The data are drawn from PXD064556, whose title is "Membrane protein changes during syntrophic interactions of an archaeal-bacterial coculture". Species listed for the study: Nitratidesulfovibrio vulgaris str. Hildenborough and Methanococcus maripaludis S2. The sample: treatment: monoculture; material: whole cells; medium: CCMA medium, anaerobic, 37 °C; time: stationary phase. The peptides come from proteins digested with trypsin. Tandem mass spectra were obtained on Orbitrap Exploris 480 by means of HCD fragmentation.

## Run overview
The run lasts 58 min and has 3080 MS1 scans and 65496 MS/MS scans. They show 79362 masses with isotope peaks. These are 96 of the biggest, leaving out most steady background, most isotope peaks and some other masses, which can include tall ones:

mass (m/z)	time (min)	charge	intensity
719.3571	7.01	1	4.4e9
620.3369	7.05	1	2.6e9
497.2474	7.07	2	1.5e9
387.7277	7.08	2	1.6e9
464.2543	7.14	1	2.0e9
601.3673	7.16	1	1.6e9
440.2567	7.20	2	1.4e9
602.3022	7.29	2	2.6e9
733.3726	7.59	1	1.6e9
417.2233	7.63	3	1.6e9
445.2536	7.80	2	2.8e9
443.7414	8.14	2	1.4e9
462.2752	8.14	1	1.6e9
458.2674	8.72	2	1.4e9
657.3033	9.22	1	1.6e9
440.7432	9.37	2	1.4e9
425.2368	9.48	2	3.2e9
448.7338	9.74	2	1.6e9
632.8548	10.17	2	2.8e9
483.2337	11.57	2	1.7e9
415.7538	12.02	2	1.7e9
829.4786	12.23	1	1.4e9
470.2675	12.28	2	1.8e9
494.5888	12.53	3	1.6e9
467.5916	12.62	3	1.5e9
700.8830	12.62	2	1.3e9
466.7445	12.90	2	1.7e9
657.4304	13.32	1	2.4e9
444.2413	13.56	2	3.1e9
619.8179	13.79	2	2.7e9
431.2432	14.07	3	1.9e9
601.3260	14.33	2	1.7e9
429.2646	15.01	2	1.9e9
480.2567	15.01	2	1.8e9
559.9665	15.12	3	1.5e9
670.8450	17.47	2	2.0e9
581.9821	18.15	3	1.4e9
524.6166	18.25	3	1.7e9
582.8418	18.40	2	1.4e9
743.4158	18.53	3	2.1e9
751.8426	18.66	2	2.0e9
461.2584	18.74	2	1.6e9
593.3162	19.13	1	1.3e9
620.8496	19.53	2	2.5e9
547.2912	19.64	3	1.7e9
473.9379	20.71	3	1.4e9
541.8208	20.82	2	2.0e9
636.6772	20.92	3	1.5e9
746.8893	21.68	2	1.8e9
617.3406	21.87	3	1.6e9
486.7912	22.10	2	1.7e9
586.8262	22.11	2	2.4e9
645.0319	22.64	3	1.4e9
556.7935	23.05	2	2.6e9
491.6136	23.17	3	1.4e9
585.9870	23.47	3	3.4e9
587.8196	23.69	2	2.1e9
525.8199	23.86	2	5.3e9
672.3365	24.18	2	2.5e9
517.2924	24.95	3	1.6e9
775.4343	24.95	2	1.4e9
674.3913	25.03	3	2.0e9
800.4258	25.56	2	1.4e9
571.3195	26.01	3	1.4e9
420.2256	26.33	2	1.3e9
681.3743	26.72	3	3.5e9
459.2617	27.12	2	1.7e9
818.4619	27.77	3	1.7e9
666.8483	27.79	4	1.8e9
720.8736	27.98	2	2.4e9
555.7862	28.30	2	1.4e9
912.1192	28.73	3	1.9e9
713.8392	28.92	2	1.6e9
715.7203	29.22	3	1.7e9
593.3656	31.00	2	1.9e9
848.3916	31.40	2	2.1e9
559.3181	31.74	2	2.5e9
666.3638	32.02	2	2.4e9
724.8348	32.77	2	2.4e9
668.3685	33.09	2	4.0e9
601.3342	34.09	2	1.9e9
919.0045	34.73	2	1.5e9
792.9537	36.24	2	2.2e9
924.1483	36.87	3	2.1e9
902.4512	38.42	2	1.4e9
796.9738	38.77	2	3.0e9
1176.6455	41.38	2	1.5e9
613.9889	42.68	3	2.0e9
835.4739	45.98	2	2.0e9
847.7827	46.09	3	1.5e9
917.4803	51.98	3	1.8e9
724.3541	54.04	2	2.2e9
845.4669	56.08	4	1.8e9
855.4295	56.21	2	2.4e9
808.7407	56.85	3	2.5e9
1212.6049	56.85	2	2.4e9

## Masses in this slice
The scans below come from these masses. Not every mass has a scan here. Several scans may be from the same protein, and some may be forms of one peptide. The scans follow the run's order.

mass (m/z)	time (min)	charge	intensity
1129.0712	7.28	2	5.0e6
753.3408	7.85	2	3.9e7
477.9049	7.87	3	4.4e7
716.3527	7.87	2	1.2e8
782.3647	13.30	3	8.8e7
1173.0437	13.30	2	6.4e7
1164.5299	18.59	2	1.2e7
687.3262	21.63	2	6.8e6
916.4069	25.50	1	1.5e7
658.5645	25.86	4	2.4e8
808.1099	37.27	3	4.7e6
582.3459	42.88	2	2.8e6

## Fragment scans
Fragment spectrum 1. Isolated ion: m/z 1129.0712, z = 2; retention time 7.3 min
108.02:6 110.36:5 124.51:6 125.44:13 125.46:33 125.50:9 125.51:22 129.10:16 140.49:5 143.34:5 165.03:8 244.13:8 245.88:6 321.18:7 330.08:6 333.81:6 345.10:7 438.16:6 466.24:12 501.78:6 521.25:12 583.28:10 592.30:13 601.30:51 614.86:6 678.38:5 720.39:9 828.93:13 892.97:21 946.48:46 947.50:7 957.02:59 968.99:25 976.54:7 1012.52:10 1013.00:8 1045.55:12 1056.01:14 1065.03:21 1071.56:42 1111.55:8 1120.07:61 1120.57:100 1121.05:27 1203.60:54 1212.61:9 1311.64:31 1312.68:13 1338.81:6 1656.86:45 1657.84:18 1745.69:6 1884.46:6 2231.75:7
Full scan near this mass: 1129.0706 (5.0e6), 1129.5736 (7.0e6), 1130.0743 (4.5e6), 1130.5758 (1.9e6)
Fragment ions: y3 +SSK 321.18, y5 +AE 521.25, y6 +A 592.30, y7 +K 720.39, y9 +PE 946.48, y10 +V 1045.55, y15 1656.86, y15^2 828.93, y16^2 +K 892.97, y17^2 +K 957.02, y19^2 +ND 1071.56, b3 +DND 345.10, b5 +KK 601.30, b11 1311.64, b17^2 968.99, b18^2 +S 1012.52, b19^2 +S 1056.01, y1-18 129.10, b5-18 583.28, precursor-18^2 1120.07, precursor-17^2 1120.57, DK internal 244.13
Proposed sequence: DNDKKPKQEEVPEKAAESSK
Confidence: 99%
Other possibilities: none close
From: Probable transcription termination protein NusA (nusA, Q6LXI5)

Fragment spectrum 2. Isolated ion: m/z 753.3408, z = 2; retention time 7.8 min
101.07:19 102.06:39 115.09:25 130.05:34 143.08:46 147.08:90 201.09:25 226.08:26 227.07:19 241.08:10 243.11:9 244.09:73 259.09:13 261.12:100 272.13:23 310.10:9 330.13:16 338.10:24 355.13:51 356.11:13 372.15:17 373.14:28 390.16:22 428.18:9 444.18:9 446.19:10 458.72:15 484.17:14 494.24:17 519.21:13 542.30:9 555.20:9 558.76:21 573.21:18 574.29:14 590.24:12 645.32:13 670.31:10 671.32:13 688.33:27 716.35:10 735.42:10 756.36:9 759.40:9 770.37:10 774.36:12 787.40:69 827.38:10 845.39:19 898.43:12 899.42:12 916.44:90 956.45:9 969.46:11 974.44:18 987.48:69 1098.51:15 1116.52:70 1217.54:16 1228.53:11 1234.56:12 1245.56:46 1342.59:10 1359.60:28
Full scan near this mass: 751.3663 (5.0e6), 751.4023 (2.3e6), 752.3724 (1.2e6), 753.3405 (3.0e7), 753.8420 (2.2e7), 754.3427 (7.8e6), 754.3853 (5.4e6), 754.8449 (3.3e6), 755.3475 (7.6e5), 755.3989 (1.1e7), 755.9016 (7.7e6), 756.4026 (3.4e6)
Fragment ions: y1 +Q 147.08, y2 +N 261.12, y3 +E 390.16, y4 +E 519.21, y5 +A 590.24, y11 1234.56, b2 +AA 143.08, b3 +E 272.13, b5 +SS 446.19, b7 +KN 688.33, b8 +V 787.40, b9 +E 916.44, b9^2 458.72, b10 +A 987.48, b10^2 494.24, b11 +E 1116.52, b11^2 558.76, b12 +E 1245.56, b13 +N 1359.60, y1-17 130.05, y2-18 243.11, y2-17 244.09, y3-18 372.15, y3-17 373.14, y5-17 573.21, y11-17 1217.54, b5-18 428.18, b7-18 670.31, b8-17 770.37, b9-18 898.43, b9-17 899.42, b10-18 969.46, b11-18 1098.51, b12-17 1228.53, b13-17 1342.59, a2 115.09, a8 759.40, AE internal 201.09, EE-18 internal 241.08, EE internal 259.09, EAE internal 330.13, imm. Q 101.07, imm. E 102.06
Proposed sequence: AAESSKNVEAEENQ
Confidence: 99%
Other possibilities: none close
From: Probable transcription termination protein NusA (nusA, Q6LXI5)

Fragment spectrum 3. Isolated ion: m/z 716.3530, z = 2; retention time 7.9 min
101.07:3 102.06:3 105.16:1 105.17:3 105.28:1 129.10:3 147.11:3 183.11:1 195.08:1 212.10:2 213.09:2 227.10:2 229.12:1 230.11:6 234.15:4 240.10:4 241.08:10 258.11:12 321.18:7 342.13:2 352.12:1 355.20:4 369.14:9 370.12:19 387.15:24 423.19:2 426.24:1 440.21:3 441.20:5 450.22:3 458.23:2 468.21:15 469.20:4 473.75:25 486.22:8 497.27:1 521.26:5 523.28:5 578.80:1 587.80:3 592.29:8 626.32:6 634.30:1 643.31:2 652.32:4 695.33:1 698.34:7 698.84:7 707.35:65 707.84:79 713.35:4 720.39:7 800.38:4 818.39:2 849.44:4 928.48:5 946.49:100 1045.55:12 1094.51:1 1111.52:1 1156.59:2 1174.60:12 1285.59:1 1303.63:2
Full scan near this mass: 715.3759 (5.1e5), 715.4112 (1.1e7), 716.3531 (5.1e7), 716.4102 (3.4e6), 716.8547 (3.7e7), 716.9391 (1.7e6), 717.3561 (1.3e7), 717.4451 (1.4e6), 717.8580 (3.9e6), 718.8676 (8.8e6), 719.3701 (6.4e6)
Against scan 1, the neutral mass is about 825.44 Da lighter. Recurring here: scan 1's y3, y5, y6, y7, y9 and y10.
Fragment ions: y1 +K 147.11, y2 +S 234.15, y3 +S 321.18, y4 +E 450.22, y5 +A 521.26, y6 +A 592.29, y7 +K 720.39, y8 +E 849.44, y9 +P 946.49, y9^2 473.75, y10 +V 1045.55, y10^2 523.28, y11 +E 1174.60, y11^2 587.80, y12 +E 1303.63, y12^2 652.32, b2 +QE 258.11, b3 +E 387.15, b4 +V 486.22, b10 1111.52, b12 +SS 1285.59, y1-18 129.10, y9-18 928.48, y11-18 1156.59, y11-18^2 578.80, b2-18 240.10, b2-17 241.08, b3-18 369.14, b3-17 370.12, b4-18 468.21, b4-17 469.20, b12-18^2 634.30, a1 101.07, a2 230.11, a4 458.23, precursor-18^2 707.35, precursor-17^2 707.84, PE internal 227.10, PEK internal 355.20, PEKA internal 426.24, PEKAA internal 497.27, PEKAAE internal 626.32, imm. E 102.06
Proposed sequence: QEEVPEKAAESSK
Confidence: 99%
Other possibilities: none close
From: Probable transcription termination protein NusA (nusA, Q6LXI5)

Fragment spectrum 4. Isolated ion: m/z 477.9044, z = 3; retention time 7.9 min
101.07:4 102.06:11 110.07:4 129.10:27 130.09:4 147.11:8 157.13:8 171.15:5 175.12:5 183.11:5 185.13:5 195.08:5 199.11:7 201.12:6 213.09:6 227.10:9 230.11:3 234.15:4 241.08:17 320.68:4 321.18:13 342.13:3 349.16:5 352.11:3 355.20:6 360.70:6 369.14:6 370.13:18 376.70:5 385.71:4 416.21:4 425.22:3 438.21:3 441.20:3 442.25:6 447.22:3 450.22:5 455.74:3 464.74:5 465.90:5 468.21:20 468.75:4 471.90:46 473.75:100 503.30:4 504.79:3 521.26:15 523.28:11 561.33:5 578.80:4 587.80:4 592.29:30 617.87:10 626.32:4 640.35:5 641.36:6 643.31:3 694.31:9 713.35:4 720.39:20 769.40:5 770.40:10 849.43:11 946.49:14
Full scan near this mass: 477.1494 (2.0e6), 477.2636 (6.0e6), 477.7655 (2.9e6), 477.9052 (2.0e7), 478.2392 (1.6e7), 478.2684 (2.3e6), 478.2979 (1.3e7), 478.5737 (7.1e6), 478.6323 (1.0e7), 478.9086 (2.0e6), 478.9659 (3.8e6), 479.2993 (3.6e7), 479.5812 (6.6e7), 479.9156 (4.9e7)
The same neutral mass as scan 3, in a different charge state and at about the same time. Shared peaks include scan 3's y5, y6, y7, y8, y9, y9^2, y10^2 and y11^2.
Fragment ions: y1 +K 147.11, y2 +S 234.15, y3 +S 321.18, y4 +E 450.22, y5 +A 521.26, y6 +A 592.29, y7 +K 720.39, y7^2 360.70, y8 +E 849.43, y8^2 425.22, y9 +P 946.49, y9^2 473.75, y10^2 +V 523.28, y11^2 +E 587.80, y1-18 129.10, y1-17 130.09, y8-18^2 416.21, y9-18^2 464.74, y11-18^2 578.80, b2-17 241.08, b3-18 369.14, b3-17 370.13, b4-18 468.21, b6-18 694.31, b8-18^2 447.22, a1 101.07, a2 230.11, precursor-18^3 471.90, PE-28 internal 199.11, PE internal 227.10, PEK internal 355.20, PEKAAE internal 626.32, imm. E 102.06
Proposed sequence: QEEVPEKAAESSK
Confidence: 99%
Other possibilities: none close
From: Probable transcription termination protein NusA (nusA, Q6LXI5)

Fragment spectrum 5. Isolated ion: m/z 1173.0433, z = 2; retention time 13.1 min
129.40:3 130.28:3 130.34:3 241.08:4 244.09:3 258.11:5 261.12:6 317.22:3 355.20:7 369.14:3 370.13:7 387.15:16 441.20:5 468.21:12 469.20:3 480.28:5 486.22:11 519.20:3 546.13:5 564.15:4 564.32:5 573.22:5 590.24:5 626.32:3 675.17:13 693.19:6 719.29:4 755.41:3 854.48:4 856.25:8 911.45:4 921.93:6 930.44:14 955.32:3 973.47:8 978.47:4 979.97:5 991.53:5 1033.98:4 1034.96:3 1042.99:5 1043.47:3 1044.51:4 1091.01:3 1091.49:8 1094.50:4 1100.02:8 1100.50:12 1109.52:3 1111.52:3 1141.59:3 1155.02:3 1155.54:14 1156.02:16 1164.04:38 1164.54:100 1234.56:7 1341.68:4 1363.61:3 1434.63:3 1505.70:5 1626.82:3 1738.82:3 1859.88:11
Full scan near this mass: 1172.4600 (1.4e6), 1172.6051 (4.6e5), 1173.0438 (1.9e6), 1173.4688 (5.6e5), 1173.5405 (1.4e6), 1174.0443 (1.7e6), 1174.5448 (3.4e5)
Compared with scan 2, this peptide measures about 839.40 Da heavier. The peaks in common include that scan's y2, y4, y5 and y11. Shifted by that mass, divided by the ion's charge: that scan's b3 to 1111.52 (b10 here), b8 to 1626.82 (b15 here), b11^2 to 978.47 (b18^2 here).
Fragment ions: y2 +NQ 261.12, y4 +EE 519.20, y5 +A 590.24, y6 +E 719.29, y11 1234.56, y12 +E 1363.61, y13 +A 1434.63, y14 +A 1505.70, y17 +PEK 1859.88, y17^2 930.44, y18^2 +V 979.97, y19^2 +E 1044.51, b2 +QE 258.11, b3 +E 387.15, b4 +V 486.22, b8 911.45, b10 +AE 1111.52, b15 1626.82, b18^2 +EAE 978.47, b19^2 +E 1042.99, b20^2 +N 1100.02, y2-17 244.09, y5-17 573.22, y9-17 1043.47, y17-17^2 921.93, y20-17^2 1100.50, b2-17 241.08, b3-18 369.14, b3-17 370.13, b4-18 468.21, b4-17 469.20, b10-17 1094.50, b16-17 1738.82, b19-18^2 1033.98, b20-18^2 1091.01, b20-17^2 1091.49, precursor-18^2 1164.04, precursor-17^2 1164.54, PEK internal 355.20, PEKAAE internal 626.32
Proposed sequence: QEEVPEKAAESSKNVEAEENQ
Confidence: 99%
Other possibilities: none close
From: Probable transcription termination protein NusA (nusA, Q6LXI5)

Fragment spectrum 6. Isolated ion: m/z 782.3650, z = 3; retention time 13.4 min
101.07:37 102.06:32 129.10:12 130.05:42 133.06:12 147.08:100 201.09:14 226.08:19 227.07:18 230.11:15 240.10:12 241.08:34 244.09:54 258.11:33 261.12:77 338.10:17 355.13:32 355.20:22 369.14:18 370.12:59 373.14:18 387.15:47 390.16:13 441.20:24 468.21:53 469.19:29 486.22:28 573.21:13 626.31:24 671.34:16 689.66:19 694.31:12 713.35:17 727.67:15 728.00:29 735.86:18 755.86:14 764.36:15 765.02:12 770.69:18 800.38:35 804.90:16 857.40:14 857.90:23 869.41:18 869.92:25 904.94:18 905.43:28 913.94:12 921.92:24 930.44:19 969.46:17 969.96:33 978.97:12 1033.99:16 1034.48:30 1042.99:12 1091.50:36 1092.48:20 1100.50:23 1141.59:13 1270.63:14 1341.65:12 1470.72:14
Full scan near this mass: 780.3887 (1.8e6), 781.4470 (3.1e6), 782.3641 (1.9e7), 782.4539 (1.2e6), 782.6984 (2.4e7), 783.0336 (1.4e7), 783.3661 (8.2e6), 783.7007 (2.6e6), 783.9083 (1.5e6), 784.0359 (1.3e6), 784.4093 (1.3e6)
Same neutral mass as scan 5, at another charge and at about the same time. Shared peaks include that scan's b2, b3, b4, b19^2, y2 and y17^2.
Fragment ions: y1 +Q 147.08, y2 +N 261.12, y3 +E 390.16, y17^2 930.44, b2 +QE 258.11, b3 +E 387.15, b4 +V 486.22, b14^2 764.36, b17^2 +VEA 913.94, b19^2 +EE 1042.99, y1-17 130.05, y2-17 244.09, y3-17 373.14, y5-17 573.21, y17-17^2 921.92, y20-17^2 1100.50, b2-18 240.10, b2-17 241.08, b3-18 369.14, b3-17 370.12, b4-18 468.21, b4-17 469.19, b6-18 694.31, b14-17^2 755.86, b15-18^2 804.90, b16-18^2 869.41, b16-17^2 869.92, b17-18^2 904.94, b17-17^2 905.43, b18-18^2 969.46, b18-17^2 969.96, b19-18^2 1033.99, b19-17^2 1034.48, b20-17^2 1091.50, a1 101.07, a2 230.11, AE internal 201.09, PEK internal 355.20, PEKAAE internal 626.31, imm. E 102.06
Proposed sequence: QEEVPEKAAESSKNVEAEENQ
Confidence: 90%
Other possibilities: none close
From: Probable transcription termination protein NusA (nusA, Q6LXI5)

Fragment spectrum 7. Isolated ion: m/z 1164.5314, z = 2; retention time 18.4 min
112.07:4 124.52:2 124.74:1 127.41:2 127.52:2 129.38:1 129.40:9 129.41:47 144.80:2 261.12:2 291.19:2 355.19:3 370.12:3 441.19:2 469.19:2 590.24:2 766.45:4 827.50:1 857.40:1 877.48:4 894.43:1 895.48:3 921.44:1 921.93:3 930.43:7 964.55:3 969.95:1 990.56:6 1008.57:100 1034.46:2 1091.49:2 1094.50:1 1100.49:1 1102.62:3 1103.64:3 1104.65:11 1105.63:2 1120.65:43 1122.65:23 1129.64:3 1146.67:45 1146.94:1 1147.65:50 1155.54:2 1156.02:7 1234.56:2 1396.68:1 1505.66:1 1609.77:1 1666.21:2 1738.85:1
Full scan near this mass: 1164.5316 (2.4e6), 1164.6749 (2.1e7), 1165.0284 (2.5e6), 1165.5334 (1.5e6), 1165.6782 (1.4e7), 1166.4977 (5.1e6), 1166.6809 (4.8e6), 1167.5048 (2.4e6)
Compared with scan 5, this peptide measures about 17.02 Da lighter. Shared peaks include that scan's y2, y5, y11 and y17^2. Shifted by that mass: scan 5's b3 to 370.12, b4 to 469.19, b8 to 894.43, b10 to 1094.50, b15 to 1609.77.
Fragment ions: y2 +NQ 261.12, y5 +AEE 590.24, y11 1234.56, y14 +AAE 1505.66, y17^2 +PEK 930.43, b3 +[-17.0265]-QEE 370.12, b4 +V 469.19, b8 894.43, b10 +AE 1094.50, b13 +SSK 1396.68, b15 +NV 1609.77, b16 +E 1738.85, b18^2 +AE 969.95, b19^2 +E 1034.46, b20^2 +N 1091.49, y17-18^2 921.44, y17-17^2 921.93, y20-17^2 1100.49, precursor-18^2 1155.54, precursor-17^2 1156.02
Proposed sequence: [-17.0265]-QEEVPEKAAESSKNVEAEENQ
Confidence: 90%
Other possibilities: none close
From: Probable transcription termination protein NusA (nusA, Q6LXI5)

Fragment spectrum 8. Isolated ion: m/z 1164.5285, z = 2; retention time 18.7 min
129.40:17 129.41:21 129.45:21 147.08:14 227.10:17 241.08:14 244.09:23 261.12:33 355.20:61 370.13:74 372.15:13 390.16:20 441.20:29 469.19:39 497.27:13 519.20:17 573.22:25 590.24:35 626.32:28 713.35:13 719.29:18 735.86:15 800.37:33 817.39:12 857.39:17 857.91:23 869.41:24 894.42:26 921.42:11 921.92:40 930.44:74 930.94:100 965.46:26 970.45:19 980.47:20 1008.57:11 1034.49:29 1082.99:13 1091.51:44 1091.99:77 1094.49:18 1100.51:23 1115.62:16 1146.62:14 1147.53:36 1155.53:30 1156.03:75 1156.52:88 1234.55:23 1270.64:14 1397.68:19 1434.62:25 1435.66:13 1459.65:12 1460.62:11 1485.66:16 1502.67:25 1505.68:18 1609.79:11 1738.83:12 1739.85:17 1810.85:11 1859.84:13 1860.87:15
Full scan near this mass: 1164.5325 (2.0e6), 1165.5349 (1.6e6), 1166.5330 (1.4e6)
The same precursor as scan 7 and at about the same time. Shared peaks include that scan's b16, b19^2, b20^2, y2, y5, y11, y14 and y17^2.
Fragment ions: y1 +Q 147.08, y2 +N 261.12, y3 +E 390.16, y4 +E 519.20, y5 +A 590.24, y6 +E 719.29, y10 1147.53, y11 +S 1234.55, y13 +AE 1434.62, y14 +A 1505.68, y15^2 +K 817.39, y17 +PE 1859.84, y17^2 930.44, b2 +[-17.0265]-QE 241.08, b3 +E 370.13, b4 +V 469.19, b8 894.42, b9 +A 965.46, b10 +E 1094.49, b15 1609.79, b16 +E 1738.83, b19^2 +AEE 1034.49, b20^2 +N 1091.51, y2-17 244.09, y3-18 372.15, y5-17 573.22, y17-18^2 921.42, y17-17^2 921.92, y20-17^2 1100.51, b20-17^2 1082.99, a4 441.20, precursor-18^2 1155.53, precursor-17^2 1156.03, PE internal 227.10, PEK internal 355.20, PEKAA internal 497.27, PEKAAE internal 626.32, y17^2+i 930.94, b16+i 1739.85
Proposed sequence: [-17.0265]-QEEVPEKAAESSKNVEAEENQ
Confidence: 99%
Other possibilities: none close
From: Probable transcription termination protein NusA (nusA, Q6LXI5)

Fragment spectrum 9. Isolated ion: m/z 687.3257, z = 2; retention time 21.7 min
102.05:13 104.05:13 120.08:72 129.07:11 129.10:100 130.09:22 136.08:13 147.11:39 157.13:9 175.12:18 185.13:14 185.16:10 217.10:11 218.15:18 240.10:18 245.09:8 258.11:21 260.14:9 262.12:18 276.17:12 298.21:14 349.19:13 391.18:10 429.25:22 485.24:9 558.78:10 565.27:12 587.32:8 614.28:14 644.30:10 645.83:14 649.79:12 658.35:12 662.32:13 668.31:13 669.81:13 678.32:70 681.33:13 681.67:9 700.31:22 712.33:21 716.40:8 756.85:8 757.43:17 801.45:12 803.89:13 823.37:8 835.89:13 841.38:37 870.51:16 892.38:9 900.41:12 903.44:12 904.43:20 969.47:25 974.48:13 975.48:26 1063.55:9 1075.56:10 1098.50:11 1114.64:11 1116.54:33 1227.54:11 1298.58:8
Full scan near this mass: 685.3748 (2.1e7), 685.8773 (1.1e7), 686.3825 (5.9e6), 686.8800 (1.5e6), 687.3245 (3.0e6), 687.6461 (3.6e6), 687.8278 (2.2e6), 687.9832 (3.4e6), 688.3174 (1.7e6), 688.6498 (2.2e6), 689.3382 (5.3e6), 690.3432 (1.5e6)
Fragment ions: y1 +K 147.11, y2 +A 218.15, y3 +M 349.19, y5 +SE 565.27, y6 +F 712.33, y7 +E 841.38, y8 +K 969.47, y8^2 485.24, y9 +F 1116.54, y9^2 558.78, b2 +EQ 258.11, b5 +FKE 662.32, b10 1227.54, b10^2 614.28, y1-18 129.10, y1-17 130.09, y7-18 823.37, b2-18 240.10, b5-18 644.30, a1 102.05, precursor-18^2 678.32, FK internal 276.17, imm. M 104.05, imm. F 120.08
Proposed sequence: EQFKEFSEMAK
Confidence: 99%
Other possibilities: none close
From: Uncharacterized protein (MMP0556, Q6LZR8)

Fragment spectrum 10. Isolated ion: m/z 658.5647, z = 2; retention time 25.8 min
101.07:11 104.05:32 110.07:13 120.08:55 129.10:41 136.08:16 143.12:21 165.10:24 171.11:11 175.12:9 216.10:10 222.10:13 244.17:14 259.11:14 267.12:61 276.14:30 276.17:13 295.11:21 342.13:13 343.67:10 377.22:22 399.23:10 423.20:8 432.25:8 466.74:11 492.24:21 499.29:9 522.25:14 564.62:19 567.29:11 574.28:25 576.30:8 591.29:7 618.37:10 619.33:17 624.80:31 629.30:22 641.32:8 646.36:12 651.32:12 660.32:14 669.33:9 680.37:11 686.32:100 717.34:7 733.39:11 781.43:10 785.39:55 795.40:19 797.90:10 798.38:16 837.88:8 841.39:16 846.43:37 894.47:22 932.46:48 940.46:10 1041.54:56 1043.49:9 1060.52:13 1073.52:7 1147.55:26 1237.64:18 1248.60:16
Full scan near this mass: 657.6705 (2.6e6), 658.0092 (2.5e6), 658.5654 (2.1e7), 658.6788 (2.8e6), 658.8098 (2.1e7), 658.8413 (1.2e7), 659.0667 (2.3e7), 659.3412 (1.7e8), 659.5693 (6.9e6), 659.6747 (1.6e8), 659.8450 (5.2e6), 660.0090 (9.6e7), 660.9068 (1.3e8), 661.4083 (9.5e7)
Fragment ions: none
Proposed sequence: none found
Seems to contain ions of: MYFKVDGVSGNNATSQFVGHDTTR, charge 4, m/z 658.56; its peaks: y1 175.12, b2 295.11, y3 377.22, y4 492.24, y5 629.30, y6 686.32, y7 785.39, b7 841.39, y8 932.46, b8 940.46, y9 1060.52, y10 1147.55, y11 1248.60

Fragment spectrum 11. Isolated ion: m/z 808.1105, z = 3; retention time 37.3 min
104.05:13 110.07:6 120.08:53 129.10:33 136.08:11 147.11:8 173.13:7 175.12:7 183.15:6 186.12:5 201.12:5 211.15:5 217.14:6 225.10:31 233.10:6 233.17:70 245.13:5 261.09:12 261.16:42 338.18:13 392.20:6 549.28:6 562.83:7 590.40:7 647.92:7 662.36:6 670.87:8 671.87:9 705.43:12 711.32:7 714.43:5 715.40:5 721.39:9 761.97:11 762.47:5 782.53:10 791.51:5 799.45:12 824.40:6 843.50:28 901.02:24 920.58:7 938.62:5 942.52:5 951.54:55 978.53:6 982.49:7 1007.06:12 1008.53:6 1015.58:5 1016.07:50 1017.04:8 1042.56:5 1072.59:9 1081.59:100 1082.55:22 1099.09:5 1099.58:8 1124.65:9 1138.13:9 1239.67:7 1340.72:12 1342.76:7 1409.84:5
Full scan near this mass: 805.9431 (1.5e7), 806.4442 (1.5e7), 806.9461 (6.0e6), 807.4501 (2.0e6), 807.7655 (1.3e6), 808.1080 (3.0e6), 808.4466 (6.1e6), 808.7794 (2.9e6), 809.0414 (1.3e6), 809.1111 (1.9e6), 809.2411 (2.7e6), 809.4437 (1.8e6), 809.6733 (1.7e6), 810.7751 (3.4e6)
Fragment ions: y1 +K 147.11, y9 938.62, y11^2 +LK 590.40, y12^2 +D 647.92, y13 +D 1409.84, y13^2 705.43, y14^2 +I 761.97, y15^2 +Y 843.50, y16^2 +D 901.02, y17^2 +T 951.54, y18^2 +E 1016.07, y19^2 +M 1081.59, y19^3 721.39, y20^2 +L 1138.13, b2 +FL 261.16, b3 +M 392.20, y1-18 129.10, y18-18^2 1007.06, y19-18^2 1072.59, a2 233.17, LM-28 internal 217.14, LM internal 245.13, ME internal 261.09, imm. M 104.05, imm. F 120.08, imm. Y 136.08
Proposed sequence: FLMETDYIDDLKRPGVVLGIK
Confidence: 99%
Other possibilities: none close
From: Uncharacterized protein (MMP0556, Q6LZR8)
Probably mixed in: SHIQNMITGVTDGFEYKLVIR, charge 3, m/z 807.76; its peaks: y1 175.12, b2 225.10, b3 338.18, y6 791.51, y9 1124.65, y11 1340.72

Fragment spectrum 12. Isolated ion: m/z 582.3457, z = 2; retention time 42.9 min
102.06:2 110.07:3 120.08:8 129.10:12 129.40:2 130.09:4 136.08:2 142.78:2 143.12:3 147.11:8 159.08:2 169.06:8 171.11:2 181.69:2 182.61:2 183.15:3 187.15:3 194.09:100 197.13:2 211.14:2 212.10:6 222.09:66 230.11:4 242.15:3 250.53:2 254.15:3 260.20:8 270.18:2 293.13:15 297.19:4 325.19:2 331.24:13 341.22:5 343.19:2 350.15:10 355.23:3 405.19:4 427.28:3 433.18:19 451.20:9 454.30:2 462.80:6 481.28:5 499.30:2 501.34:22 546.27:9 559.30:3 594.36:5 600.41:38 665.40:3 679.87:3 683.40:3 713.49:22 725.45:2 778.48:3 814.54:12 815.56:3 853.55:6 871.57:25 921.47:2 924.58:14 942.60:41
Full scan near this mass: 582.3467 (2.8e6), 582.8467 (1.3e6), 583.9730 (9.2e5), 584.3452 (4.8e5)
Fragment ions: none
Proposed sequence: no peptide assigned

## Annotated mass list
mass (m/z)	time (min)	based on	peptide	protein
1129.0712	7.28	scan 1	DNDKKPKQEEVPEKAAESSK	nusA
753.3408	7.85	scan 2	AAESSKNVEAEENQ	nusA
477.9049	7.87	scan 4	QEEVPEKAAESSK	nusA
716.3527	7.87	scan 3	QEEVPEKAAESSK	nusA
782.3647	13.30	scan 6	QEEVPEKAAESSKNVEAEENQ	nusA
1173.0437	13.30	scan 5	QEEVPEKAAESSKNVEAEENQ	nusA
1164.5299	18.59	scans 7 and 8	[-17.0265]-QEEVPEKAAESSKNVEAEENQ	nusA
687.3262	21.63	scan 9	EQFKEFSEMAK	Uncharacterized protein (Q6LZR8)
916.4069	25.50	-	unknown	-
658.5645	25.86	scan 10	unknown	-
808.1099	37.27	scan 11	FLMETDYIDDLKRPGVVLGIK	Uncharacterized protein (Q6LZR8)
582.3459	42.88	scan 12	unknown	-

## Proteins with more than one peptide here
- Scans 1, 2, 3, 4, 5, 6, 7 and 8: 4 peptides of Probable transcription termination protein NusA (nusA, Q6LXI5). These scans cover residues 146-173 of its 173 residues.
- Scans 9 and 11: 2 peptides of Uncharacterized protein (MMP0556, Q6LZR8). These scans cover residues 166-176 and 222-242 of its 280 residues.